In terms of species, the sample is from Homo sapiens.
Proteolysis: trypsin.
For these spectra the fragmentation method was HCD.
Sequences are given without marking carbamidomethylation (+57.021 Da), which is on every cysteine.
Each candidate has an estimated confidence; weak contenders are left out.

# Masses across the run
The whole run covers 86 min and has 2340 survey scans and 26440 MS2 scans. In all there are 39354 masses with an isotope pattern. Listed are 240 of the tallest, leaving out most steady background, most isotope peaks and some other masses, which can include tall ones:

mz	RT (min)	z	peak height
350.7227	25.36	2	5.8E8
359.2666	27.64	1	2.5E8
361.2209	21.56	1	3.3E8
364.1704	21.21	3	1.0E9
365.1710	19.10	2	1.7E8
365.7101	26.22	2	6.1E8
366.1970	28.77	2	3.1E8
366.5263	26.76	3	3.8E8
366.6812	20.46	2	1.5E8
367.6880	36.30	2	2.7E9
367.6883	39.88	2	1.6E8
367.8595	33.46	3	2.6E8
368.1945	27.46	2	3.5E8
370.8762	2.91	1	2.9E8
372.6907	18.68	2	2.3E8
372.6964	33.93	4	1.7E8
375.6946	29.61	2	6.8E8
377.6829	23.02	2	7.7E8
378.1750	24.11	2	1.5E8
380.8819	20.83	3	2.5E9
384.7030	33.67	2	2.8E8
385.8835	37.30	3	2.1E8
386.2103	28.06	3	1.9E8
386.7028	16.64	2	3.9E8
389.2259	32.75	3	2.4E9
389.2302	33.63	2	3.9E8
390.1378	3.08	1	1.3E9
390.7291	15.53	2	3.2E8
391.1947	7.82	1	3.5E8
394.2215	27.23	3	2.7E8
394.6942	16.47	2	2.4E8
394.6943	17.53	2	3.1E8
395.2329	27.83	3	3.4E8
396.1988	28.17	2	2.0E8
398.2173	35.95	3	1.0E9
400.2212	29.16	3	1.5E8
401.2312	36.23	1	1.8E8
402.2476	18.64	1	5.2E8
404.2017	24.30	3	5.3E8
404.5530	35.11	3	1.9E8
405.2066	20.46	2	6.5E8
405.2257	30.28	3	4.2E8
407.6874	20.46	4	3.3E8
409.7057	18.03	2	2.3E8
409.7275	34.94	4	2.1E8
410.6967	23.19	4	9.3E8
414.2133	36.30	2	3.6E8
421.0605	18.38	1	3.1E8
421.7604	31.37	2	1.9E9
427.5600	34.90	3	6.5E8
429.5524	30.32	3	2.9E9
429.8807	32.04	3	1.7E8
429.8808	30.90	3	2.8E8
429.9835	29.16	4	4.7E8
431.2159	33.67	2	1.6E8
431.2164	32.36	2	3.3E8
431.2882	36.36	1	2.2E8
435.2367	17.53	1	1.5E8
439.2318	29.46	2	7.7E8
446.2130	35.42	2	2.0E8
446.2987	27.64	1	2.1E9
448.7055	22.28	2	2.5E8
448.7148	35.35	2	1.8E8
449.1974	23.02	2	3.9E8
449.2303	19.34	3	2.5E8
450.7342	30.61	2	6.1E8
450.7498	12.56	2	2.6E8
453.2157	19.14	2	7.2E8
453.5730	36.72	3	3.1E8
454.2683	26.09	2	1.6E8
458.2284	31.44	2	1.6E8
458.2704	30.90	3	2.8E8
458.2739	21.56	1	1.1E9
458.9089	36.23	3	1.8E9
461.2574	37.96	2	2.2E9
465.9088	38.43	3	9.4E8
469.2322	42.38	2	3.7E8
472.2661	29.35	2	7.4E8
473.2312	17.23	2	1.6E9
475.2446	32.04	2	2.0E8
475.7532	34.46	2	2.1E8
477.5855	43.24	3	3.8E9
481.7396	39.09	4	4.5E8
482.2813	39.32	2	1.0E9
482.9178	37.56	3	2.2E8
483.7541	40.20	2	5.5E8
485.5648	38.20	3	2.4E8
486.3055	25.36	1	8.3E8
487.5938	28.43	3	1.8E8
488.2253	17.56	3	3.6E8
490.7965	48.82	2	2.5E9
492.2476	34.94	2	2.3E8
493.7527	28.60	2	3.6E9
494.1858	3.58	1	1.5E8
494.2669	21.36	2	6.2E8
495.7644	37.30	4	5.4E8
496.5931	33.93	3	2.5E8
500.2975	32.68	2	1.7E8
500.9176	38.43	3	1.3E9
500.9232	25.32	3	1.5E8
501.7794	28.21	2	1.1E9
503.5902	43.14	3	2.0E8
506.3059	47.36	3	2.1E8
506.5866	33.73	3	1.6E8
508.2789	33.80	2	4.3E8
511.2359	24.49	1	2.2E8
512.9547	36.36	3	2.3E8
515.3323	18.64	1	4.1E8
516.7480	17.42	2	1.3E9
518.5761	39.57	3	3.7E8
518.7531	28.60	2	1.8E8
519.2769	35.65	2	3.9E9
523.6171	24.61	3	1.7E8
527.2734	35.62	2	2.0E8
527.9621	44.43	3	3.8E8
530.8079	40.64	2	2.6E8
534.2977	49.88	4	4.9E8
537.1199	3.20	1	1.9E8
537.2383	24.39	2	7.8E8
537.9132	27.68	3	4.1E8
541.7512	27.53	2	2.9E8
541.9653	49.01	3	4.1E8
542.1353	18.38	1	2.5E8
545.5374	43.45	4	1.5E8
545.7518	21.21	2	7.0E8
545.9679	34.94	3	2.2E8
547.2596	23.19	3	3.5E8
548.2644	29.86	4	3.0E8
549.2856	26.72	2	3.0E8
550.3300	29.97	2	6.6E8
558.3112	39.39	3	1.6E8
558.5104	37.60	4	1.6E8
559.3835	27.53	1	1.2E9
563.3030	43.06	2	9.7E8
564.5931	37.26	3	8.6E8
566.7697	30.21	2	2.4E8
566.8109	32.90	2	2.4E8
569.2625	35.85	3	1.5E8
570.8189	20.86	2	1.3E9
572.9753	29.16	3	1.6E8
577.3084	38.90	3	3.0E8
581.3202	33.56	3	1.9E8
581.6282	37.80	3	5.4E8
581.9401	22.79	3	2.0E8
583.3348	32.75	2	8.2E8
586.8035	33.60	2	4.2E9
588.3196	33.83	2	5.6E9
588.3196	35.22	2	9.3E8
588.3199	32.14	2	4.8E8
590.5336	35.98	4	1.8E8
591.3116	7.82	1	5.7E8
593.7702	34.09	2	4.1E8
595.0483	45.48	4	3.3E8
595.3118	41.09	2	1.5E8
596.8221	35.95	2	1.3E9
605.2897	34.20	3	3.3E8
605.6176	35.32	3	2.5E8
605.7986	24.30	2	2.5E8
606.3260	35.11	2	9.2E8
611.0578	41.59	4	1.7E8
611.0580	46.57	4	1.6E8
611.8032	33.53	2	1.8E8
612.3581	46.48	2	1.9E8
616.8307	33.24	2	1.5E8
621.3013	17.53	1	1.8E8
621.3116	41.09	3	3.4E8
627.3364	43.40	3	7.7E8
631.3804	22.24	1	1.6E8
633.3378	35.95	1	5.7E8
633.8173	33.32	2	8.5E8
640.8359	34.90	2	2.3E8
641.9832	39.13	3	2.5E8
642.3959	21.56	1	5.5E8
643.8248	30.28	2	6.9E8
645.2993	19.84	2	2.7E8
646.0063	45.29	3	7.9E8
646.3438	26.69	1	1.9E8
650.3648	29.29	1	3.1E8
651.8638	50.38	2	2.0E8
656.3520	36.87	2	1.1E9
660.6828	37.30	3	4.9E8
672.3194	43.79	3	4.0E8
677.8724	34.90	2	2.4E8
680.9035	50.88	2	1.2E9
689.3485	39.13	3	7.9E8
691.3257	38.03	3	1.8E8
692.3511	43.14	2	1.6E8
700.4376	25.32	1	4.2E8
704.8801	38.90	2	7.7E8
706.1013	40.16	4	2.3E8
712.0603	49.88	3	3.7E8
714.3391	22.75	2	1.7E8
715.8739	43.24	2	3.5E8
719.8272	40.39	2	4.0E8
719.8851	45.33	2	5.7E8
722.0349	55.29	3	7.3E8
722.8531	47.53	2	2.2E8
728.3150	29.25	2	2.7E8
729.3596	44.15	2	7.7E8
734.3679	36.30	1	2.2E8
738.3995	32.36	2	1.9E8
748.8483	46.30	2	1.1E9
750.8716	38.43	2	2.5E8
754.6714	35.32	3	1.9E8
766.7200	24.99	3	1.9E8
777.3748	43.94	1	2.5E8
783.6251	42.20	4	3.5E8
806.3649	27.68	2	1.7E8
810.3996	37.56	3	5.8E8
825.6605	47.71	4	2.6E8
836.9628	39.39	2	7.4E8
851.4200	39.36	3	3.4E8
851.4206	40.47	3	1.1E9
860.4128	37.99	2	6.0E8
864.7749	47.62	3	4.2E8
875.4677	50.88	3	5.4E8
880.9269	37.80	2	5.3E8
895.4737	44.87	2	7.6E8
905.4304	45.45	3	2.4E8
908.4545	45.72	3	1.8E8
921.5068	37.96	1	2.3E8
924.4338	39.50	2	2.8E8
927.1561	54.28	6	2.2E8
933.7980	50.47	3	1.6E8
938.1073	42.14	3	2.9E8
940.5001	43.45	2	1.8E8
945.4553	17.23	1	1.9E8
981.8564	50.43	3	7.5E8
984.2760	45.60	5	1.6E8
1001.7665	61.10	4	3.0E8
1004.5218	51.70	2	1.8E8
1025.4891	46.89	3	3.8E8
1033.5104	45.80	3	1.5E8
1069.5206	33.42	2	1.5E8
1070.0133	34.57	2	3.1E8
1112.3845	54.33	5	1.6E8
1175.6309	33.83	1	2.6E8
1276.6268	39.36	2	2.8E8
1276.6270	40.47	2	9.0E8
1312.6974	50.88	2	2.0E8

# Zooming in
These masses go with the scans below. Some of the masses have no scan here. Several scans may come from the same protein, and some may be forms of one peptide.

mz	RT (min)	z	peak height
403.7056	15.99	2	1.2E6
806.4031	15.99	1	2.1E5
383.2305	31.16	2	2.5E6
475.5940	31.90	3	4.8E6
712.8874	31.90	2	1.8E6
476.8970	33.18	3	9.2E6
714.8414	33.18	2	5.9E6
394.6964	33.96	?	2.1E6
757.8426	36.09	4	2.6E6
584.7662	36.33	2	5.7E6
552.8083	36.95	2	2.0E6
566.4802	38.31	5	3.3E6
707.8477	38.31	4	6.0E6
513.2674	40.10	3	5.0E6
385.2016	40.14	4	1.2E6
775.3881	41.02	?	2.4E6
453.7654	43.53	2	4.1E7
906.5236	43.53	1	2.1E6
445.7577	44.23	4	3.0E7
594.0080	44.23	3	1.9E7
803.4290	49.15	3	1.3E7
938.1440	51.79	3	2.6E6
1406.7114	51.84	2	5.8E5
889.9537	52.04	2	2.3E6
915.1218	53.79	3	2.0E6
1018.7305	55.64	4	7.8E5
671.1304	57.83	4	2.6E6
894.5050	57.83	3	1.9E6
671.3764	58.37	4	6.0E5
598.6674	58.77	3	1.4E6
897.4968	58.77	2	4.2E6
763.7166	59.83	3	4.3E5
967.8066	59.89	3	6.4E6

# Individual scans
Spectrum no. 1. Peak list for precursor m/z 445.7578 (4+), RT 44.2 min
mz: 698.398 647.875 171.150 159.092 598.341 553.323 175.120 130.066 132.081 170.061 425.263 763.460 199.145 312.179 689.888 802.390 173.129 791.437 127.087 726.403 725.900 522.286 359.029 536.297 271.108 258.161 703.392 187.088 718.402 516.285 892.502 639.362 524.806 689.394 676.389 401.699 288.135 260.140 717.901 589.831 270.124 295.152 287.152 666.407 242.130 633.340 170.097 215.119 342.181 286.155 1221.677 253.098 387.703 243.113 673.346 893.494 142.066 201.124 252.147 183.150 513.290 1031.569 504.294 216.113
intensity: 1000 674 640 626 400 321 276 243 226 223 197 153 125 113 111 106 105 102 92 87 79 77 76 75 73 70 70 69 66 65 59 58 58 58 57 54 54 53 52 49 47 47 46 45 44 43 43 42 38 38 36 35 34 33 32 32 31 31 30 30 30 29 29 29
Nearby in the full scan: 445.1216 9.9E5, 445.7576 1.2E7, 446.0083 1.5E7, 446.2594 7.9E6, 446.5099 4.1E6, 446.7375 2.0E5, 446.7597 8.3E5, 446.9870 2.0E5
Matched peaks: 175.120 is y1 | 312.179 is y2 | 425.263 is y3 | 553.323 is y4 | 666.407 is y5 | 763.460 is y6 | 892.502 is y7 | 524.806 is y8²⁺ | 598.341 is y9²⁺ | 647.875 is y10²⁺ | 698.398 is y11²⁺ | 791.437 is y12²⁺ | 199.145 is b2 | 295.152 is y2-NH3 | 536.297 is y4-NH3 | 1031.569 is y8-NH3 | 589.831 is y9-NH3²⁺ | 639.362 is y10-NH3²⁺ | 689.394 is y11-H2O²⁺ | 689.888 is y11-NH3²⁺ | 726.403 is b12-NH3²⁺ | 171.150 is a2 | 173.129 is int TV-CO | 201.124 is int TV | 258.161 is int VW-CO | 260.140 is int WT-CO | 270.124 is int WT-H2O | 286.155 is int VW | 288.135 is int WT | 504.294 is int TVFR | 159.092 is imm(W)
Top candidate: VVWTVFREPIQLHR
Posterior probability: 99%
Protein: Carbonic anhydrase 4 (CA4, P22748)

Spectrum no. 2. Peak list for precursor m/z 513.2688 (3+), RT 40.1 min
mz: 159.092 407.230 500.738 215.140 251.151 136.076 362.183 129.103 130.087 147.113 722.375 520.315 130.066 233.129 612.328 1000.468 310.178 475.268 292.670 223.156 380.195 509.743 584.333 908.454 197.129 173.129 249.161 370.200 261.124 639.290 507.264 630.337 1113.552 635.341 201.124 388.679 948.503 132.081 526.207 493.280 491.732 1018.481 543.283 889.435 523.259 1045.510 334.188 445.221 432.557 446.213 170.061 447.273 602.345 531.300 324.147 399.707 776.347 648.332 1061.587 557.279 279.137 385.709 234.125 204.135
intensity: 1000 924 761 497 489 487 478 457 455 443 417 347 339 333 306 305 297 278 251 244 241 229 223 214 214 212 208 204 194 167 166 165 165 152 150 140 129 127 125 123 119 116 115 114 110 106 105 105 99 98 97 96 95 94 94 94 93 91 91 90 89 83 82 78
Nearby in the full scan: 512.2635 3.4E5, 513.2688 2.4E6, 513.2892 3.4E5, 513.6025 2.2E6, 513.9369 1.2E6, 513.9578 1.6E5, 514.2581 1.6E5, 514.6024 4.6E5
Matched peaks: 147.113 is y1 | 310.178 is y2 | 407.230 is y3 | 520.315 is y4 | 635.341 is y5 | 722.375 is y6 | 908.454 is y7 | 1045.510 is y8 | 523.259 is y8²⁺ | 648.332 is y10²⁺ | 432.557 is y10³⁺ | 380.195 is b3 | 493.280 is b4 | 630.337 is b5 | 1018.481 is b8 | 509.743 is b8²⁺ | 129.103 is y1-H2O | 130.087 is y1-NH3 | 446.213 is y7-NH3²⁺ | 362.183 is b3-H2O | 475.268 is b4-H2O | 612.328 is b5-H2O | 399.707 is b6-H2O²⁺ | 1000.468 is b8-H2O | 500.738 is b8-H2O²⁺ | 1113.552 is b9-H2O | 557.279 is b9-H2O²⁺ | 215.140 is a2 | 602.345 is a5 | 507.264 is prec-H2O³⁺ | 223.156 is int LH-CO | 233.129 is int PY-CO | 251.151 is int LH | 261.124 is int PY | 324.147 is int HW | 526.207 is int HWSD | 136.076 is imm(Y) | 159.092 is imm(W)
Top candidate: Q[Deamidated]LHLHWSDLPYK
Posterior probability: 99%
Protein: Carbonic anhydrase 4 (CA4, P22748)

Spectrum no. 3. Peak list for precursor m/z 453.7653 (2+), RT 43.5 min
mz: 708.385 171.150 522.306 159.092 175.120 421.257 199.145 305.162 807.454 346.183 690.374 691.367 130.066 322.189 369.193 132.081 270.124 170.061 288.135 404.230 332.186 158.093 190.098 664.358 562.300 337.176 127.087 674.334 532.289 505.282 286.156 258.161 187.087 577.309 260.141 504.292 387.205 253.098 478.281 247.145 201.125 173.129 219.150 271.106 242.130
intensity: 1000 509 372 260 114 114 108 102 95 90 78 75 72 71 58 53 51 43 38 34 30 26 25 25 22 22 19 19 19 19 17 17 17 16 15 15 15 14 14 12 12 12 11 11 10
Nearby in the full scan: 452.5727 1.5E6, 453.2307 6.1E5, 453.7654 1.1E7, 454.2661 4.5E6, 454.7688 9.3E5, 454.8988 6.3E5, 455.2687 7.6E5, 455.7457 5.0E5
Matched peaks: 175.120 is y1 | 322.189 is y2 | 421.257 is y3 | 522.306 is y4 | 708.385 is y5 | 807.454 is y6 | 404.230 is y6²⁺ | 199.145 is b2 | 158.093 is y1-NH3 | 305.162 is y2-NH3 | 504.292 is y4-H2O | 505.282 is y4-NH3 | 690.374 is y5-H2O | 346.183 is y5-NH3²⁺ | 171.150 is a2 | 173.129 is int TV-CO | 201.125 is int TV | 219.150 is int VF-CO | 247.145 is int VF | 258.161 is int VW-CO | 260.141 is int WT-CO | 270.124 is int WT-H2O | 286.156 is int VW | 288.135 is int WT | 369.193 is int VWT-H2O | 387.205 is int VWT | 159.092 is imm(W)
Top candidate: VVWTVFR
Posterior probability: 99%
Protein: Carbonic anhydrase 4 (CA4, P22748)

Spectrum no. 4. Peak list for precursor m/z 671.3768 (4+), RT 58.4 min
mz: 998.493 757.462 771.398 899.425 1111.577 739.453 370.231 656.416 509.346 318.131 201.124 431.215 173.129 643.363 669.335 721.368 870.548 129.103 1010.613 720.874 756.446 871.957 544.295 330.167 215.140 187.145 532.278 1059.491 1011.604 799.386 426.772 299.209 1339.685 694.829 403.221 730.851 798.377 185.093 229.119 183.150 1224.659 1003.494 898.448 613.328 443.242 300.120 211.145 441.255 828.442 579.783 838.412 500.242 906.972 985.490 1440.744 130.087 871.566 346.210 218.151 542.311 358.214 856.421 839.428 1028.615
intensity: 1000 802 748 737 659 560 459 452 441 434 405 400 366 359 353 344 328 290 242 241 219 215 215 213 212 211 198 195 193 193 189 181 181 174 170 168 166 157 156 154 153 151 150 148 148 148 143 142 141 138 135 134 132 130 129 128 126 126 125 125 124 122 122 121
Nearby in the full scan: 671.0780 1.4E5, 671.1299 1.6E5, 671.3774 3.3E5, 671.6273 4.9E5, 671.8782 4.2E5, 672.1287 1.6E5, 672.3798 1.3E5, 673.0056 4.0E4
Matched peaks: 218.151 is y2 | 346.210 is y3 | 532.278 is y5 | 669.335 is y6 | 798.377 is y7 | 899.425 is y8 | 998.493 is y9 | 1111.577 is y10 | 1224.659 is y11 | 1339.685 is y12 | 1440.744 is y13 | 720.874 is y13²⁺ | 771.398 is y14²⁺ | 906.972 is y17²⁺ | 299.209 is b3 | 509.346 is b5 | 656.416 is b6 | 757.462 is b7 | 870.548 is b8 | 1028.615 is b10 | 129.103 is y1-H2O | 130.087 is y1-NH3 | 201.124 is y2-NH3 | 211.145 is b2-NH3 | 739.453 is b7-H2O | 370.231 is b7-H2O²⁺ | 426.772 is b8-H2O²⁺ | 1010.613 is b10-H2O | 187.145 is int TL-CO | 215.140 is int TL | 229.119 is int DI | 300.120 is int TTD-H2O | 318.131 is int TTD | 330.167 is int TDI | 358.214 is int PLF | 403.221 is int SITT | 431.215 is int ITTD
Top candidate: KVAPLFTLASITTDIIVTEHAN[Deamidated]QAK
Posterior probability: 90%
Alternative assignments: KVAPLFTLASITTDIIVTEHANQ[Deamidated]AK (confidence 10%)
Protein: Ceramide kinase (CERK, Q8TCT0)

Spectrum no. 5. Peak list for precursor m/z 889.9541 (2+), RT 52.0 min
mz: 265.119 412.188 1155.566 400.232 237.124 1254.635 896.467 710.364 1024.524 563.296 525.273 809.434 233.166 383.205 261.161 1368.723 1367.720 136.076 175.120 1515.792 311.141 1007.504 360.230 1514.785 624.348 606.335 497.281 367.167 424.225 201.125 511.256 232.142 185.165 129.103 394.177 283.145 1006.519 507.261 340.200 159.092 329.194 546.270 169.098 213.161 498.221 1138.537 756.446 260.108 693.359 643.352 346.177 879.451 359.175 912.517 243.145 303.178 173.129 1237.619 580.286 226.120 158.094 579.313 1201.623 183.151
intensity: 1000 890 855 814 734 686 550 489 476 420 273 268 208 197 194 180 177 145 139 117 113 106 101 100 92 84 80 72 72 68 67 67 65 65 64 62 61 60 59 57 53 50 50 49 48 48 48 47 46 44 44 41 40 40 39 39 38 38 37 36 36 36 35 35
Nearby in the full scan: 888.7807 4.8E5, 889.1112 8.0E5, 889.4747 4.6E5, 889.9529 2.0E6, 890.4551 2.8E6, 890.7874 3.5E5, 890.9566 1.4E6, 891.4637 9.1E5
Matched peaks: 175.120 is y1 | 232.142 is y2 | 303.178 is y3 | 400.232 is y4 | 563.296 is y5 | 710.364 is y6 | 809.434 is y7 | 896.467 is y8 | 1024.524 is y9 | 1155.566 is y10 | 1254.635 is y11 | 1367.720 is y12 | 1514.785 is y13 | 265.119 is b2 | 412.188 is b3 | 525.273 is b4 | 158.094 is y1-NH3 | 383.205 is y4-NH3 | 546.270 is y5-NH3 | 1006.519 is y9-H2O | 1007.504 is y9-NH3 | 1138.537 is y10-NH3 | 1237.619 is y11-NH3 | 394.177 is b3-H2O | 507.261 is b4-H2O | 606.335 is b5-H2O | 237.124 is a2 | 497.281 is a4 | 169.098 is int PA | 185.165 is int IV-CO | 213.161 is int IV | 226.120 is int PAG | 233.166 is int FI-CO | 260.108 is int MQ | 261.161 is int FI | 283.145 is int YF-CO | 311.141 is int YF | 359.175 is int VMQ | 360.230 is int FIV | 424.225 is int YFI | 136.076 is imm(Y) | 1368.723 is y12 isotope | 1515.792 is y13 isotope
Top candidate: TYFIVMQSVFYPAGR
Posterior probability: 99%
Protein: Phosphatidylinositol 4-phosphate 5-kinase-like protein 1 (PIP5KL1, Q5T9C9)

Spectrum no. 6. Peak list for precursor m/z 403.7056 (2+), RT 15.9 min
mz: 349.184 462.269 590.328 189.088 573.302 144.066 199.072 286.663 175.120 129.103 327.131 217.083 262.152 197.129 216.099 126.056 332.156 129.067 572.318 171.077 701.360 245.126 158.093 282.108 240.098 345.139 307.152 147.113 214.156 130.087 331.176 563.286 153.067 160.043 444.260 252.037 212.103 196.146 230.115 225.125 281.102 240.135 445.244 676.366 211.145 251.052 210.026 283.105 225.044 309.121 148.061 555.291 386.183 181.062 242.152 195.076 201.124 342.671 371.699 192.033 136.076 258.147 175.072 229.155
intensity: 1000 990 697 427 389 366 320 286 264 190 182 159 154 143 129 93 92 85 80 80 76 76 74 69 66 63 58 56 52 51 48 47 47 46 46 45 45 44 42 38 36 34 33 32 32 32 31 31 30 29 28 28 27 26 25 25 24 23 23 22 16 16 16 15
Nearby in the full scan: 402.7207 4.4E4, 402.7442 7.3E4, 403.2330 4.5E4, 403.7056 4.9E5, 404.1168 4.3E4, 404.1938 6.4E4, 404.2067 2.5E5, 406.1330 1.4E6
Matched peaks: 175.120 is y1 | 262.152 is y2 | 349.184 is y3 | 462.269 is y4 | 590.328 is y5 | 217.083 is b2 | 345.139 is b3 | 158.093 is y1-NH3 | 245.126 is y2-NH3 | 331.176 is y3-H2O | 332.156 is y3-NH3 | 444.260 is y4-H2O | 445.244 is y4-NH3 | 572.318 is y5-H2O | 573.302 is y5-NH3 | 286.663 is y5-H2O²⁺ | 199.072 is b2-H2O | 327.131 is b3-H2O | 189.088 is a2 | 175.072 is int SS | 201.124 is int IS | 212.103 is int TQ-H2O | 214.156 is int QI-CO | 230.115 is int TQ | 242.152 is int QI
Top candidate: DTQISSR
Posterior probability: 99%
Protein: Neurofascin (NFASC, O94856)

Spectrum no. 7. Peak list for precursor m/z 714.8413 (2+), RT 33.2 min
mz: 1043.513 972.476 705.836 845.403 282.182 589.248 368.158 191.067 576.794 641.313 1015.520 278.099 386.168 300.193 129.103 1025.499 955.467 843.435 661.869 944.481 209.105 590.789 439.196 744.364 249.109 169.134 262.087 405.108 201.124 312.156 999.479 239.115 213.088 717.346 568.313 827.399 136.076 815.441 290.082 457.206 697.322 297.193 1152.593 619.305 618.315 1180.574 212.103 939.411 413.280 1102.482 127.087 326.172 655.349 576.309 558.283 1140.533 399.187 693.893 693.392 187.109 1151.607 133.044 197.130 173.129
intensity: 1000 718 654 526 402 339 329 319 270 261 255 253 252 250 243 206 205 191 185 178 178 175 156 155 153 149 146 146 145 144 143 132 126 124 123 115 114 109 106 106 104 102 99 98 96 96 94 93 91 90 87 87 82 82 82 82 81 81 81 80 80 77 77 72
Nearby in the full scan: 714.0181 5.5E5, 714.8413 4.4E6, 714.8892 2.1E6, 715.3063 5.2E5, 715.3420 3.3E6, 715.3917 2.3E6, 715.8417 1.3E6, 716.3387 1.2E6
Matched peaks: 249.109 is y2 | 386.168 is y3 | 457.206 is y4 | 558.283 is b4 | 744.364 is b5 | 843.435 is b6 | 972.476 is b7 | 1043.513 is b8 | 1180.574 is b9 | 590.789 is b9²⁺ | 641.313 is b10²⁺ | 368.158 is y3-H2O | 439.196 is y4-H2O | 1025.499 is b8-H2O | 815.441 is a6 | 944.481 is a7 | 1015.520 is a8 | 705.836 is prec-H2O²⁺ | 133.044 is imm(C(cam))
Top candidate: RLCQWVEAHTE
Posterior probability: 99%
Protein: Phosphatidylinositol 4-phosphate 5-kinase-like protein 1 (PIP5KL1, Q5T9C9)

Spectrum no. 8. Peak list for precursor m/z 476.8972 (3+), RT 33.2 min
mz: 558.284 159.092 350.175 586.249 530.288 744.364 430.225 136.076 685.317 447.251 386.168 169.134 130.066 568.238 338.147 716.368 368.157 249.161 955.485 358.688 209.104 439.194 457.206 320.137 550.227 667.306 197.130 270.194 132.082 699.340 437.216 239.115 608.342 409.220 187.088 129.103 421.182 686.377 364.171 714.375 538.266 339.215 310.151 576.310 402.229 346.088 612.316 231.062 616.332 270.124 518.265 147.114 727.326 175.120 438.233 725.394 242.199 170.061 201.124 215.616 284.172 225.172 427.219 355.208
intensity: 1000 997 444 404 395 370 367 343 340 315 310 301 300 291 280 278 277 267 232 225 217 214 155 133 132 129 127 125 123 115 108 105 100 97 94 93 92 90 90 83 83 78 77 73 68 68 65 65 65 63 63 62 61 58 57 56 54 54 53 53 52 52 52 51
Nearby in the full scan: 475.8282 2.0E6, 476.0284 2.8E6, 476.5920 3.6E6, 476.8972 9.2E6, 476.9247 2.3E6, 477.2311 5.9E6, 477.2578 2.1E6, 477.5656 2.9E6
Same neutral mass as scan 7, in a different charge state and at about the same time. Shared peaks include that scan's b4, b5, y3 and y4.
Matched peaks: 386.168 is y3 | 457.206 is y4 | 586.249 is y5 | 685.317 is y6 | 270.194 is b2 | 430.225 is b3 | 215.616 is b3²⁺ | 558.284 is b4 | 744.364 is b5 | 368.157 is y3-H2O | 439.194 is y4-H2O | 568.238 is y5-H2O | 667.306 is y6-H2O | 364.171 is b5-NH3²⁺ | 242.199 is a2 | 402.229 is a3 | 530.288 is a4 | 716.368 is a5 | 209.104 is int AH | 239.115 is int HT | 310.151 is int AHT | 320.137 is int EAH-H2O | 338.147 is int EAH | 437.216 is int VEAH | 159.092 is imm(W)
Top candidate: RLCQWVEAHTE
Posterior probability: 99%
Protein: Phosphatidylinositol 4-phosphate 5-kinase-like protein 1 (PIP5KL1, Q5T9C9)

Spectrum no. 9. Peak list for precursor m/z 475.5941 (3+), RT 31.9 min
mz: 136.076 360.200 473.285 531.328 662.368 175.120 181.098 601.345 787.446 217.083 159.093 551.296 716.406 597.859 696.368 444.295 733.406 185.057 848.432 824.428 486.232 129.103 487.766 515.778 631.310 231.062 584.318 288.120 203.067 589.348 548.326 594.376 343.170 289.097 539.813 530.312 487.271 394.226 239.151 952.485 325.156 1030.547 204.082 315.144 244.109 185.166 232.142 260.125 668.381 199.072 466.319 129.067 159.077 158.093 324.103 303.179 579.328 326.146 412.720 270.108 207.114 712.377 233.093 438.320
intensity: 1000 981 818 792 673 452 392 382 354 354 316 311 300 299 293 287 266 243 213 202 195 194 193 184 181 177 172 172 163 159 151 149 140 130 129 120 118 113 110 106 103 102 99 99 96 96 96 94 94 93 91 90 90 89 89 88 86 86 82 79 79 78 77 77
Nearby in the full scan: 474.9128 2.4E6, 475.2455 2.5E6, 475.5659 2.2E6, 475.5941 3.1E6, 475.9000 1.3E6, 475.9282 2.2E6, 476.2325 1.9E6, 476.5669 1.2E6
Matched peaks: 175.120 is y1 | 303.179 is y2 | 360.200 is y3 | 473.285 is y4 | 601.345 is y5 | 548.326 is y9²⁺ | 597.859 is y10²⁺ | 231.062 is b2 | 486.232 is b4 | 696.368 is b6 | 824.428 is b7 | 412.720 is b7²⁺ | 952.485 is b8 | 158.093 is y1-NH3 | 343.170 is y3-NH3 | 584.318 is y5-NH3 | 712.377 is y6-NH3 | 539.813 is y9-NH3²⁺ | 589.348 is y10-NH3²⁺ | 203.067 is a2 | 466.319 is int VRPL
Top candidate: DN[Deamidated]VRPLQQLGQR
Posterior probability: 98%
Protein: Carbonic anhydrase 4 (CA4, P22748)

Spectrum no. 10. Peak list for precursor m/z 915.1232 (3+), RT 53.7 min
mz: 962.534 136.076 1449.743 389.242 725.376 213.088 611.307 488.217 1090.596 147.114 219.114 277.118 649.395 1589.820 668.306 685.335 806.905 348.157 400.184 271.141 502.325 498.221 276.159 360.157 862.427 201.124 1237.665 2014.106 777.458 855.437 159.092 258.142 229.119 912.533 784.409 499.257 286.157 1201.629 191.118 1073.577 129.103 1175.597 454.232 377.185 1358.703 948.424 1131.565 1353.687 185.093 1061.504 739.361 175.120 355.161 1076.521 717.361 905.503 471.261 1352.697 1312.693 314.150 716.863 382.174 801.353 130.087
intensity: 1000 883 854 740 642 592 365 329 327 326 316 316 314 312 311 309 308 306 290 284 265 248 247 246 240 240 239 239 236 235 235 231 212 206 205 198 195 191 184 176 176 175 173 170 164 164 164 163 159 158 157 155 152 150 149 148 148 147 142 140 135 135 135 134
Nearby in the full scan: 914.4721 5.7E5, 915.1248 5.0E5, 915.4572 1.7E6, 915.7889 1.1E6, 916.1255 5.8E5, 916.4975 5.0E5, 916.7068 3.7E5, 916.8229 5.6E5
Matched peaks: 147.114 is y1 | 276.159 is y2 | 389.242 is y3 | 502.325 is y4 | 649.395 is y5 | 777.458 is y6 | 905.503 is y7 | 962.534 is y8 | 1090.596 is y9 | 1237.665 is y10 | 1352.697 is y11 | 1449.743 is y12 | 725.376 is y12²⁺ | 806.905 is y13²⁺ | 229.119 is b2 | 400.184 is b4 | 499.257 is b5 | 685.335 is b6 | 784.409 is b7 | 855.437 is b8 | 1131.565 is b10 | 129.103 is y1-H2O | 130.087 is y1-NH3 | 258.142 is y2-H2O | 1073.577 is y9-NH3 | 716.863 is y12-NH3²⁺ | 862.427 is y14-H2O²⁺ | 382.174 is b4-H2O | 668.306 is b6-NH3 | 201.124 is a2 | 471.261 is a5 | 185.093 is int PD-CO | 191.118 is int AF-CO | 213.088 is int PD | 219.114 is int AF | 271.141 is int NGV | 277.118 is int FE | 286.157 is int VW | 314.150 is int QGQ | 348.157 is int AFE | 360.157 is int PDF | 488.217 is int PDFQ | 136.076 is imm(Y) | 159.092 is imm(W) | 717.361 is y12-NH3²⁺ isotope
Top candidate: VENGVWVAFEYPDFQGQQFILEK
Posterior probability: 99%
Protein: Beta-crystallin A2 (CRYBA2, P53672)

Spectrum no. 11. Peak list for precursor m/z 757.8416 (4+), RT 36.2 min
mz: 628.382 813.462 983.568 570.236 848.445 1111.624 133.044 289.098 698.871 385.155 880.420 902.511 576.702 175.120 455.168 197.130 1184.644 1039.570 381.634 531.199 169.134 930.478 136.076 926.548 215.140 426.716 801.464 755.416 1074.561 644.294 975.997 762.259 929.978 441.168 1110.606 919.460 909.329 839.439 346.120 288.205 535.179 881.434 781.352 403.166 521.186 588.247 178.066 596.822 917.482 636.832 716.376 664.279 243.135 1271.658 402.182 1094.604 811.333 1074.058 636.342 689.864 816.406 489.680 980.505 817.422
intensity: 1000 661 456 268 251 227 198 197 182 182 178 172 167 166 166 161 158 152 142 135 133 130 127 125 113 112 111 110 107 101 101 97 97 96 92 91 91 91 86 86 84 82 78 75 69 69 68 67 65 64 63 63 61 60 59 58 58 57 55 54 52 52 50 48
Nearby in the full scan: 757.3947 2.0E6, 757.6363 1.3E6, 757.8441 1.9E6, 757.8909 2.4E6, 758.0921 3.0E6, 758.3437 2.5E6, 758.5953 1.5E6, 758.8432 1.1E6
Matched peaks: 175.120 is y1 | 288.205 is y2 | 801.464 is y7 | 902.511 is y8 | 1039.570 is y9 | 1110.606 is y10 | 698.871 is y13²⁺ | 755.416 is y14²⁺ | 848.445 is y16²⁺ | 929.978 is y17²⁺ | 980.505 is y18²⁺ | 762.259 is b6 | 381.634 is b6²⁺ | 909.329 is b7 | 455.168 is b7²⁺ | 535.179 is b8²⁺ | 689.864 is y13-H2O²⁺ | 839.439 is y16-H2O²⁺ | 664.279 is b6-H3PO4 | 576.702 is b9-H2O²⁺ | 133.044 is imm(C(cam)) | 136.076 is imm(Y) | 930.478 is y17²⁺ isotope
Top candidate: DRHS[Phospho]GEFCTYGELGTQAHTGQLQSIR
Posterior probability: 90%
Protein: Beta-crystallin A2 (CRYBA2, P53672)

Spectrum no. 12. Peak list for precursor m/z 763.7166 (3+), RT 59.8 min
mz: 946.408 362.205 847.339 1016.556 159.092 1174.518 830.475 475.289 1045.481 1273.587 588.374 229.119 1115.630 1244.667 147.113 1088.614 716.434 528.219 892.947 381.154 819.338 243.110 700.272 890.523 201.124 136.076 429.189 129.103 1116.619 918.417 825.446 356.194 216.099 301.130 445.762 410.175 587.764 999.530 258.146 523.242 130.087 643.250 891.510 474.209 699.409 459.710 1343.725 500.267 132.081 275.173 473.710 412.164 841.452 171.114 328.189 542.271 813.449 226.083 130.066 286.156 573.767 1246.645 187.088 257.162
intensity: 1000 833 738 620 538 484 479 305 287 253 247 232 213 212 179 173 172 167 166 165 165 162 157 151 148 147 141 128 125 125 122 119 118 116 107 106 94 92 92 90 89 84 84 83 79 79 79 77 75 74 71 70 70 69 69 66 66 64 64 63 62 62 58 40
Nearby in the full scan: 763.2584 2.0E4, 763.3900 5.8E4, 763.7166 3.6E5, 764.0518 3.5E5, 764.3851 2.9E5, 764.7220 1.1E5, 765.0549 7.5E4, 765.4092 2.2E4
Matched peaks: 147.113 is y1 | 275.173 is y2 | 362.205 is y3 | 475.289 is y4 | 588.374 is y5 | 716.434 is y6 | 830.475 is y7 | 1016.556 is y8 | 1115.630 is y9 | 1244.667 is y10 | 1343.725 is y11 | 381.154 is b3 | 528.219 is b4 | 643.250 is b5 | 700.272 is b6 | 847.339 is b7 | 946.408 is b8 | 473.710 is b8²⁺ | 1045.481 is b9 | 523.242 is b9²⁺ | 1174.518 is b10 | 587.764 is b10²⁺ | 1273.587 is b11 | 129.103 is y1-H2O | 130.087 is y1-NH3 | 257.162 is y2-H2O | 258.146 is y2-NH3 | 699.409 is y6-NH3 | 813.449 is y7-NH3 | 999.530 is y8-NH3 | 500.267 is y8-NH3²⁺ | 226.083 is b2-H2O | 216.099 is a2 | 918.417 is a8 | 201.124 is int LS | 229.119 is int VE | 243.110 is int NQ | 286.156 is int VW | 301.130 is int WN | 328.189 is int VVE | 356.194 is int NQL | 429.189 is int WNQ | 542.271 is int WNQL | 159.092 is imm(W) | 474.209 is b8²⁺ isotope
Top candidate: N[Deamidated]QHFDGFVVEVWNQLLSQK
Posterior probability: 60%
Alternative assignments: NQ[Deamidated]HFDGFVVEVWNQLLSQK (confidence 15%)
Protein: Chitinase domain-containing protein 1 (CHID1, Q9BWS9), if the peptide is right

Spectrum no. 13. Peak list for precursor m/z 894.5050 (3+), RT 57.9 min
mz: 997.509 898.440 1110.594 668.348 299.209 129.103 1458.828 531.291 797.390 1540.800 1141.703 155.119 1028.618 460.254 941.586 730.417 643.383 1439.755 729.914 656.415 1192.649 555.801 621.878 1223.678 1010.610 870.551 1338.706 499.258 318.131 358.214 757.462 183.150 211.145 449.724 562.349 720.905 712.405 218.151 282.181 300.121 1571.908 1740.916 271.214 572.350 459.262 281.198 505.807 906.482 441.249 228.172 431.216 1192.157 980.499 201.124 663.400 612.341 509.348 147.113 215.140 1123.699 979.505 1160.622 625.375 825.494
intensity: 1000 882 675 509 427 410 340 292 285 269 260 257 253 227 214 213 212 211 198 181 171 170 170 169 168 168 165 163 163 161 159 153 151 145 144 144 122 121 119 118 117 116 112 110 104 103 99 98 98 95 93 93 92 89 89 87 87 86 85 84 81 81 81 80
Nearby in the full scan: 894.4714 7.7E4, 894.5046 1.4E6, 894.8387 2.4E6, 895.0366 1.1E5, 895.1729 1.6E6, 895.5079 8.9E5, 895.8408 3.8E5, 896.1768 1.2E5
Compared with scan 4, the neutral mass is about 0.98 Da lighter. The peaks in common include that scan's b3, b5, b6, b7, b8, b10 and y2. Shifted by that mass: scan 4's y5 to 531.291, y6 to 668.348, y7 to 797.390, y8 to 898.440, y9 to 997.509.
Matched peaks: 147.113 is y1 | 218.151 is y2 | 460.254 is y4 | 531.291 is y5 | 668.348 is y6 | 797.390 is y7 | 898.440 is y8 | 449.724 is y8²⁺ | 997.509 is y9 | 499.258 is y9²⁺ | 1110.594 is y10 | 555.801 is y10²⁺ | 1223.678 is y11 | 612.341 is y11²⁺ | 1338.706 is y12 | 1439.755 is y13 | 1540.800 is y14 | 1740.916 is y16 | 906.482 is y17²⁺ | 1192.157 is y22²⁺ | 228.172 is b2 | 299.209 is b3 | 509.348 is b5 | 656.415 is b6 | 757.462 is b7 | 870.551 is b8 | 941.586 is b9 | 1028.618 is b10 | 1141.703 is b11 | 621.878 is b12²⁺ | 1458.828 is b14 | 729.914 is b14²⁺ | 1571.908 is b15 | 129.103 is y1-H2O | 201.124 is y2-NH3 | 979.505 is y9-H2O | 211.145 is b2-NH3 | 281.198 is b3-H2O | 282.181 is b3-NH3 | 1010.610 is b10-H2O | 505.807 is b10-H2O²⁺ | 1123.699 is b11-H2O | 562.349 is b11-H2O²⁺ | 663.400 is b13-H2O²⁺ | 720.905 is b14-H2O²⁺ | 271.214 is a3 | 215.140 is int TL | 300.121 is int TTD-H2O | 318.131 is int TTD | 358.214 is int PLF | 431.216 is int ITTD | 459.262 is int PLFT | 572.350 is int PLFTL | 643.383 is int PLFTLA | 730.417 is b14²⁺ isotope | 980.499 is y9-H2O isotope | 1192.649 is y22²⁺ isotope
Top candidate: KVAPLFTLASITTDIIVTEHANQAK
Posterior probability: 99%
Protein: Ceramide kinase (CERK, Q8TCT0)

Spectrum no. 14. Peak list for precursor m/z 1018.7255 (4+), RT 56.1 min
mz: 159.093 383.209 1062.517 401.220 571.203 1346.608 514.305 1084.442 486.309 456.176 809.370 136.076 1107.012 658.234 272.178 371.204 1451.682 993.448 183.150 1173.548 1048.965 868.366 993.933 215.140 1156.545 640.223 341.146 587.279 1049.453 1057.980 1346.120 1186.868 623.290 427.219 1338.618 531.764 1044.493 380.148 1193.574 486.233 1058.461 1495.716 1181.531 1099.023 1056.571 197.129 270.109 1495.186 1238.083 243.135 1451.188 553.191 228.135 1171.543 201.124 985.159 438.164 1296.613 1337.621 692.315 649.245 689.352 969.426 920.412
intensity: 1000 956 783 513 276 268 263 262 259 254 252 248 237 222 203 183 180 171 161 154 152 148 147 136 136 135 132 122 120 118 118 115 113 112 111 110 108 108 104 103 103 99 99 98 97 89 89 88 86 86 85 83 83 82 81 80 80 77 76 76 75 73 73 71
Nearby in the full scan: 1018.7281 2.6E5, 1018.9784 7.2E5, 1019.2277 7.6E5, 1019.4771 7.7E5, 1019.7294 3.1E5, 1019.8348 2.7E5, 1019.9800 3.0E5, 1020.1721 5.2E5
Matched peaks: 371.204 is y3 | 486.233 is y4 | 623.290 is y5 | 809.370 is y6 | 1062.517 is y9 | 531.764 is y9²⁺ | 993.448 is y16²⁺ | 1107.012 is y18²⁺ | 1156.545 is y19²⁺ | 1238.083 is y20²⁺ | 1346.120 is y22²⁺ | 1451.188 is y24²⁺ | 1186.868 is y31³⁺ | 215.140 is b2 | 401.220 is b3 | 514.305 is b4 | 1171.543 is b11 | 1173.548 is y10-NH3 | 587.279 is y10-NH3²⁺ | 1048.965 is y17-NH3²⁺ | 197.129 is b2-H2O | 383.209 is b3-H2O | 486.309 is a4 | 228.135 is int VQ | 270.109 is int PGD | 341.146 is int PGDA | 380.148 is int TDY | 427.219 is int PITD | 456.176 is int PGDAN[Deamidated] | 571.203 is int PGDAN[Deamidated]N[Deamidated] | 689.352 is int PITDYV | 692.315 is int PGVWHD | 136.076 is imm(Y) | 159.093 is imm(W) | 1451.682 is y24²⁺ isotope
Top candidate: LTWIPGDAN[Deamidated]N[Deamidated]SPITDYVVQFEEDQFQPGVWHDHSK
Posterior probability: 70%
Protein: Neurofascin (NFASC, O94856), if the peptide is right

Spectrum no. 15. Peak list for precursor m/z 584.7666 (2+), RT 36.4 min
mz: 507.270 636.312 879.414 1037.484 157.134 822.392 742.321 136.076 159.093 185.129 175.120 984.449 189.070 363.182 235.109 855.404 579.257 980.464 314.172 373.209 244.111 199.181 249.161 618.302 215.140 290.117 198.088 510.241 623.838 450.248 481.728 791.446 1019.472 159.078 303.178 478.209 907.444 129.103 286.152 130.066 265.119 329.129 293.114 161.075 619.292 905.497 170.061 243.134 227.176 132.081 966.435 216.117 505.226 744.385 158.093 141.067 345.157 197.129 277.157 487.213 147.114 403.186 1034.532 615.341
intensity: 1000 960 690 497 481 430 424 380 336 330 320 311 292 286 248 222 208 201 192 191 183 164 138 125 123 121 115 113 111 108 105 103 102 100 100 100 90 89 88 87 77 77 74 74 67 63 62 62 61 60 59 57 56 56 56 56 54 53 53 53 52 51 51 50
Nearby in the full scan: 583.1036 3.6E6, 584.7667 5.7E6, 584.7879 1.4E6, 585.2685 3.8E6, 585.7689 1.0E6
Matched peaks: 175.120 is y1 | 303.178 is y2 | 450.248 is y3 | 507.270 is y4 | 636.312 is y5 | 822.392 is y6 | 879.414 is y7 | 980.464 is y8 | 1037.484 is y9 | 189.070 is b2 | 290.117 is b3 | 158.093 is y1-NH3 | 286.152 is y2-NH3 | 618.302 is y5-H2O | 619.292 is y5-NH3 | 403.186 is y6-NH3²⁺ | 481.728 is y8-H2O²⁺ | 1019.472 is y9-H2O | 510.241 is y9-H2O²⁺ | 329.129 is b4-H2O | 161.075 is a2 | 141.067 is int GT-H2O | 159.078 is int GT | 244.111 is int GW | 345.157 is int TGW | 159.093 is imm(W)
Top candidate: MGTGWEGFQR
Posterior probability: 99%
Protein: Lens epithelial cell protein LEP503 (LENEP, Q9Y5L5)

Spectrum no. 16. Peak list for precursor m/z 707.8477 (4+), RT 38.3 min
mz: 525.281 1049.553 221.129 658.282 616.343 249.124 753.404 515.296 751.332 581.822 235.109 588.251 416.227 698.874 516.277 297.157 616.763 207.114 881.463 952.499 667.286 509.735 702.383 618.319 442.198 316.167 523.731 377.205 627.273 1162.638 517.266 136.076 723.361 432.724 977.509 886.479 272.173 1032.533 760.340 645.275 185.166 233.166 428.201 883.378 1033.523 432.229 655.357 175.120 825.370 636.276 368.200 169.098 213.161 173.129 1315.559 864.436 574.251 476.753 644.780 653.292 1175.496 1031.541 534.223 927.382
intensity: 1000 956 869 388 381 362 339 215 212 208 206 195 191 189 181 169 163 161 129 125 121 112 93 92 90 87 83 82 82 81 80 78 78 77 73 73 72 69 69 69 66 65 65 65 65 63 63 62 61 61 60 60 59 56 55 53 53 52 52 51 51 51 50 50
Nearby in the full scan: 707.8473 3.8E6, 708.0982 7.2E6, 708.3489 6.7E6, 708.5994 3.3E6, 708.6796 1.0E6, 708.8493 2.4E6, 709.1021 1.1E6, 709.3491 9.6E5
Matched peaks: 175.120 is y1 | 272.173 is y2 | 416.227 is y4 | 515.296 is y5 | 616.343 is y6 | 753.404 is y7 | 377.205 is y7²⁺ | 881.463 is y8 | 952.499 is y9 | 476.753 is y9²⁺ | 1049.553 is y10 | 525.281 is y10²⁺ | 1162.638 is y11 | 581.822 is y11²⁺ | 655.357 is y12²⁺ | 698.874 is y13²⁺ | 249.124 is b2 | 723.361 is b6 | 442.198 is b7²⁺ | 523.731 is b8²⁺ | 1175.496 is b9 | 588.251 is b9²⁺ | 616.763 is b10²⁺ | 667.286 is b11²⁺ | 760.340 is b13²⁺ | 368.200 is y7-H2O²⁺ | 864.436 is y8-NH3 | 432.229 is y8-H2O²⁺ | 432.724 is y8-NH3²⁺ | 1031.541 is y10-H2O | 1032.533 is y10-NH3 | 516.277 is y10-H2O²⁺ | 1315.559 is b11-H2O | 658.282 is b11-H2O²⁺ | 751.332 is b13-H2O²⁺ | 221.129 is a2 | 169.098 is int PA | 207.114 is int SF-CO | 235.109 is int SF | 297.157 is int PAQ | 136.076 is imm(Y)
Top candidate: TFLSHHCYEGTVSFLPAQHTVGSPR
Posterior probability: 99%
Protein: Ceramide kinase (CERK, Q8TCT0)

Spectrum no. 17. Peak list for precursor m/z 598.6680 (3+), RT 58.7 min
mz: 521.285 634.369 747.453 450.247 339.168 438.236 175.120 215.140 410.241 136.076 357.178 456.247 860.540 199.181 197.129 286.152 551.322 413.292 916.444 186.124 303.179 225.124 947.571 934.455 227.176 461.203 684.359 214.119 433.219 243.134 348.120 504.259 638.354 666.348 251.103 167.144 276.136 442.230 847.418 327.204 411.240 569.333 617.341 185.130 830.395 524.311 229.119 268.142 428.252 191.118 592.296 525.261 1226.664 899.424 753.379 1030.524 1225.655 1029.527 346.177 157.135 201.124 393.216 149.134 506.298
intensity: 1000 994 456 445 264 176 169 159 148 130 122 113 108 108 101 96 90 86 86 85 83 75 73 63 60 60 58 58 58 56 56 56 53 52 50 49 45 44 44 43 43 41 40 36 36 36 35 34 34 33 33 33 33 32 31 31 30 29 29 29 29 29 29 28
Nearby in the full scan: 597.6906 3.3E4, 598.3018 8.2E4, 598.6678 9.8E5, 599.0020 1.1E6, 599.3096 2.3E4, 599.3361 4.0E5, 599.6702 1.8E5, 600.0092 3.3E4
Matched peaks: 175.120 is y1 | 303.179 is y2 | 450.247 is y3 | 521.285 is y4 | 634.369 is y5 | 747.453 is y6 | 860.540 is y7 | 947.571 is y8 | 1225.655 is y10 | 243.134 is b2 | 357.178 is b3 | 456.247 is b4 | 569.333 is b5 | 684.359 is b6 | 847.418 is b7 | 934.455 is b8 | 286.152 is y2-NH3 | 433.219 is y3-NH3 | 504.259 is y4-NH3 | 617.341 is y5-NH3 | 225.124 is b2-H2O | 339.168 is b3-H2O | 438.236 is b4-H2O | 551.322 is b5-H2O | 666.348 is b6-H2O | 830.395 is b7-NH3 | 916.444 is b8-H2O | 1029.527 is b9-H2O | 215.140 is a2 | 428.252 is a4 | 157.135 is int IA-CO | 185.130 is int IA | 186.124 is int NV-CO | 199.181 is int LL-CO | 201.124 is int SL | 214.119 is int NV | 227.176 is int LL | 229.119 is int LD | 251.103 is int YS | 276.136 is int FQ | 327.204 is int LNV | 442.230 is int NVLD | 136.076 is imm(Y) | 1030.524 is b9-H2O isotope | 1226.664 is y10 isotope
Top candidate: ELNVLDYSLLIAFQR
Posterior probability: 99%
Protein: Phosphatidylinositol 4-phosphate 5-kinase-like protein 1 (PIP5KL1, Q5T9C9)

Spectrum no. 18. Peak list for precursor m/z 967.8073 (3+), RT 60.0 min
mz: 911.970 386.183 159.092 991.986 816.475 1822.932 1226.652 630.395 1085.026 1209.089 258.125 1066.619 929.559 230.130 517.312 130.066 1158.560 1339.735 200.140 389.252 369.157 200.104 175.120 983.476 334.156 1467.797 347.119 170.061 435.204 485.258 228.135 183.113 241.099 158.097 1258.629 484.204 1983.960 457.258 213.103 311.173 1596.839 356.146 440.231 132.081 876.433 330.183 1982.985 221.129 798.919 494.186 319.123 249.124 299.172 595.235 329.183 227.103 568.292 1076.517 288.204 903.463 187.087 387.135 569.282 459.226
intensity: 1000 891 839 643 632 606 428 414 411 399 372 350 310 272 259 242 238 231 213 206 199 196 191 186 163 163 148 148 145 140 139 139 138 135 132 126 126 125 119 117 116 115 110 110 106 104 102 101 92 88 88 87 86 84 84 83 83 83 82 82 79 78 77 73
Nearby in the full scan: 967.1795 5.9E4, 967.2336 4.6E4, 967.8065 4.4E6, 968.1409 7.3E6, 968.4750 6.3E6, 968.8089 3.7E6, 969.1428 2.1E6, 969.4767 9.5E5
Matched peaks: 175.120 is y1 | 288.204 is y2 | 389.252 is y3 | 517.312 is y4 | 630.395 is y5 | 816.475 is y6 | 929.559 is y7 | 1066.619 is y8 | 1226.652 is y9 | 1339.735 is y10 | 1467.797 is y11 | 1596.839 is y12 | 798.919 is y12²⁺ | 1822.932 is y14 | 911.970 is y14²⁺ | 991.986 is y15²⁺ | 1085.026 is y16²⁺ | 1158.560 is y17²⁺ | 1209.089 is y18²⁺ | 1258.629 is y19²⁺ | 258.125 is b2 | 386.183 is b3 | 485.258 is b4 | 903.463 is y14-NH3²⁺ | 983.476 is y15-NH3²⁺ | 1076.517 is y16-NH3²⁺ | 369.157 is b3-NH3 | 568.292 is b5-H2O | 230.130 is a2 | 457.258 is a4 | 200.104 is int AQ | 200.140 is int QV-CO | 221.129 is int TF-CO | 227.103 is int PE | 228.135 is int QV | 249.124 is int TF | 299.172 is int AQV | 311.173 is int QVT-H2O | 319.123 is int WC-CO | 329.183 is int QVT | 334.156 is int FW | 347.119 is int WC | 356.146 is int PEE | 387.135 is int CPE | 435.204 is int TFW | 484.204 is int PEEQ | 494.186 is int FWC | 595.235 is int TFWC | 159.092 is imm(W)
Top candidate: WAQVTFWCPEEQLCHLWLQTLR
Posterior probability: 99%
Protein: Ceramide kinase (CERK, Q8TCT0)

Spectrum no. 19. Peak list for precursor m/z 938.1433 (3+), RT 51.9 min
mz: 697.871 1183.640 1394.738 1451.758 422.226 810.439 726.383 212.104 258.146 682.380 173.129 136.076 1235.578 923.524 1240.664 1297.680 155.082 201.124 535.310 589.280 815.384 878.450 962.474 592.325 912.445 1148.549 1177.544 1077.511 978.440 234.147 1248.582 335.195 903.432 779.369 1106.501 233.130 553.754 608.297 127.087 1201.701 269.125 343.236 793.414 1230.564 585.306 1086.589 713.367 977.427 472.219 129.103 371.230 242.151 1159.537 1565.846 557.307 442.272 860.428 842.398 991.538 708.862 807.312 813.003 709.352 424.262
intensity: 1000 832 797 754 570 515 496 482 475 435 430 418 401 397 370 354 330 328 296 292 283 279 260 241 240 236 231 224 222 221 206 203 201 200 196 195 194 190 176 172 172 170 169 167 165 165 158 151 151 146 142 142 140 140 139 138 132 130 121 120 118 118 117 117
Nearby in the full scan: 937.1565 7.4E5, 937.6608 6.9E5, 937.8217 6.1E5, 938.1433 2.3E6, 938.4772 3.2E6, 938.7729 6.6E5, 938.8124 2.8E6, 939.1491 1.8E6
Matched peaks: 234.147 is y2 | 335.195 is y3 | 422.226 is y4 | 535.310 is y5 | 682.380 is y6 | 810.439 is y7 | 923.524 is y8 | 1086.589 is y9 | 1183.640 is y10 | 592.325 is y10²⁺ | 1240.664 is y11 | 1297.680 is y12 | 1394.738 is y13 | 697.871 is y13²⁺ | 1451.758 is y14 | 726.383 is y14²⁺ | 201.124 is b2 | 258.146 is b3 | 371.230 is b4 | 442.272 is b5 | 815.384 is b8 | 978.440 is b9 | 1106.501 is b10 | 1177.544 is b11 | 1248.582 is b12 | 129.103 is y1-H2O | 793.414 is y7-NH3 | 1159.537 is b11-H2O | 1230.564 is b12-H2O | 173.129 is a2 | 343.236 is a4 | 127.087 is int GP-CO | 155.082 is int GP | 212.104 is int GPG | 242.151 is int LQ | 269.125 is int GPGG | 472.219 is int PGGPY | 585.306 is int PGGPYL | 136.076 is imm(Y)
Top candidate: SLGLAEEDYQAALGPGGPYLQFLSTSK
Posterior probability: 99%
Protein: Phosphatidylinositol 4-phosphate 5-kinase-like protein 1 (PIP5KL1, Q5T9C9)

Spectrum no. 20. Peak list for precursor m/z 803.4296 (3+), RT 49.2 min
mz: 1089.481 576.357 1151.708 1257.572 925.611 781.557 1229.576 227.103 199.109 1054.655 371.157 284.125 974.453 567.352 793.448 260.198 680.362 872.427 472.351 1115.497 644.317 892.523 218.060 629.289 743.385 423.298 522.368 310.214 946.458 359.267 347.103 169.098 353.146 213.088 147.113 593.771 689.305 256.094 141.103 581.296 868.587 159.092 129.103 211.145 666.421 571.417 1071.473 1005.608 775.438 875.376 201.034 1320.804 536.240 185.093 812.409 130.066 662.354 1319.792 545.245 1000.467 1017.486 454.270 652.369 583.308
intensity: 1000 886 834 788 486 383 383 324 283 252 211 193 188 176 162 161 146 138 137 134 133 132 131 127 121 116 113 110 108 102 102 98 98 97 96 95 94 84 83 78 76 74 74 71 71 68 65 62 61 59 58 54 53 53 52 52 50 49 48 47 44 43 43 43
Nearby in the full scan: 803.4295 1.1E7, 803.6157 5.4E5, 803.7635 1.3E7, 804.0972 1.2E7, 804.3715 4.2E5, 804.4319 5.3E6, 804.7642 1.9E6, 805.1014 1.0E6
Matched peaks: 147.113 is y1 | 260.198 is y2 | 359.267 is y3 | 472.351 is y4 | 571.417 is y5 | 781.557 is y7 | 868.587 is y8 | 925.611 is y9 | 1054.655 is y10 | 1151.708 is y11 | 576.357 is y11²⁺ | 1319.792 is y13 | 218.060 is b2 | 347.103 is b3 | 689.305 is b6 | 974.453 is b8 | 1089.481 is b9 | 545.245 is b9²⁺ | 593.771 is b10²⁺ | 1257.572 is b11 | 629.289 is b11²⁺ | 129.103 is y1-H2O | 567.352 is y11-H2O²⁺ | 1071.473 is b9-H2O | 536.240 is b9-H2O²⁺ | 946.458 is a8 | 1229.576 is a11 | 141.103 is int PA-CO | 169.098 is int PA | 185.093 is int SP | 199.109 is int PE-CO | 211.145 is int PL | 213.088 is int DP | 227.103 is int PE | 284.125 is int DPA | 310.214 is int PLV | 371.157 is int PEGS | 423.298 is int PLVL | 522.368 is int PLVLV | 581.296 is int PEGSPL | 159.092 is imm(W) | 1320.804 is y13 isotope
Top candidate: GCEVSRWVDPAPEGSPLVLVLK
Posterior probability: 99%
Protein: Phosphatidylinositol 4-phosphate 5-kinase-like protein 1 (PIP5KL1, Q5T9C9)

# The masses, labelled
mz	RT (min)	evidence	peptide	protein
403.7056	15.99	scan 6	DTQISSR	NFASC
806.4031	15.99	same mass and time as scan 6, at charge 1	DTQISSR	NFASC
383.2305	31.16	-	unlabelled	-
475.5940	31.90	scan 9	DN[Deamidated]VRPLQQLGQR	CA4
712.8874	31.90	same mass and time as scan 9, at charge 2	DN[Deamidated]VRPLQQLGQR	CA4
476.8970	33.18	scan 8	RLCQWVEAHTE	PIP5KL1
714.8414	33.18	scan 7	RLCQWVEAHTE	PIP5KL1
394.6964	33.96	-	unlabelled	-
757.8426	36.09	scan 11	DRHS[Phospho]GEFCTYGELGTQAHTGQLQSIR	CRYBA2
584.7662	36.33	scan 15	MGTGWEGFQR	LENEP
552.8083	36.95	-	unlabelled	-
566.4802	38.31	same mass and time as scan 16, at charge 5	TFLSHHCYEGTVSFLPAQHTVGSPR	CERK
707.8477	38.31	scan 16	TFLSHHCYEGTVSFLPAQHTVGSPR	CERK
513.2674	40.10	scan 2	Q[Deamidated]LHLHWSDLPYK	CA4
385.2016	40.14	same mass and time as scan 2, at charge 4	Q[Deamidated]LHLHWSDLPYK	CA4
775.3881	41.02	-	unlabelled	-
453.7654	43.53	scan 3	VVWTVFR	CA4
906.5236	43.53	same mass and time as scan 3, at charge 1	VVWTVFR	CA4
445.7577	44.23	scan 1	VVWTVFREPIQLHR	CA4
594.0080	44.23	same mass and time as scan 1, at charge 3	VVWTVFREPIQLHR	CA4
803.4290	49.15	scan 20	GCEVSRWVDPAPEGSPLVLVLK	PIP5KL1
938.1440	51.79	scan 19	SLGLAEEDYQAALGPGGPYLQFLSTSK	PIP5KL1
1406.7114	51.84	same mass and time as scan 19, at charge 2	SLGLAEEDYQAALGPGGPYLQFLSTSK	PIP5KL1
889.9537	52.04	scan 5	TYFIVMQSVFYPAGR	PIP5KL1
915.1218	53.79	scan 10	VENGVWVAFEYPDFQGQQFILEK	CRYBA2
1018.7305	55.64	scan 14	LTWIPGDAN[Deamidated]N[Deamidated]SPITDYVVQFEEDQFQPGVWHDHSK (uncertain)	NFASC, if the peptide is right
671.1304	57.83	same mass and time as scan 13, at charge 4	KVAPLFTLASITTDIIVTEHANQAK	CERK
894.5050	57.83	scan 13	KVAPLFTLASITTDIIVTEHANQAK	CERK
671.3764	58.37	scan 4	KVAPLFTLASITTDIIVTEHAN[Deamidated]QAK (site uncertain)	CERK
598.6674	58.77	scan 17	ELNVLDYSLLIAFQR	PIP5KL1
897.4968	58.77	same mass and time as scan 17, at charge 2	ELNVLDYSLLIAFQR	PIP5KL1
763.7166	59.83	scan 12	N[Deamidated]QHFDGFVVEVWNQLLSQK (uncertain)	CHID1, if the peptide is right
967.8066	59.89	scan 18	WAQVTFWCPEEQLCHLWLQTLR	CERK

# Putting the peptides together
- Scans 1, 2, 3 and 9: 4 peptides of Carbonic anhydrase 4 (CA4, P22748). These scans cover residues 113-124, 233-246 and 268-279 of its 312 residues.
- Scans 4, 13, 16 and 18: 3 peptides of Ceramide kinase (CERK, Q8TCT0). These scans cover residues 99-120, 153-177 and 318-342 of its 537 residues.
- Scans 5, 7, 8, 17, 19 and 20: 5 peptides of Phosphatidylinositol 4-phosphate 5-kinase-like protein 1 (PIP5KL1, Q5T9C9). These scans cover residues 111-137, 199-213, 222-243, 274-288 and 384-394 of its 394 residues.
- Scans 10 and 11: 2 peptides of Beta-crystallin A2 (CRYBA2, P53672). These scans cover residues 50-72 and 168-193 of its 197 residues.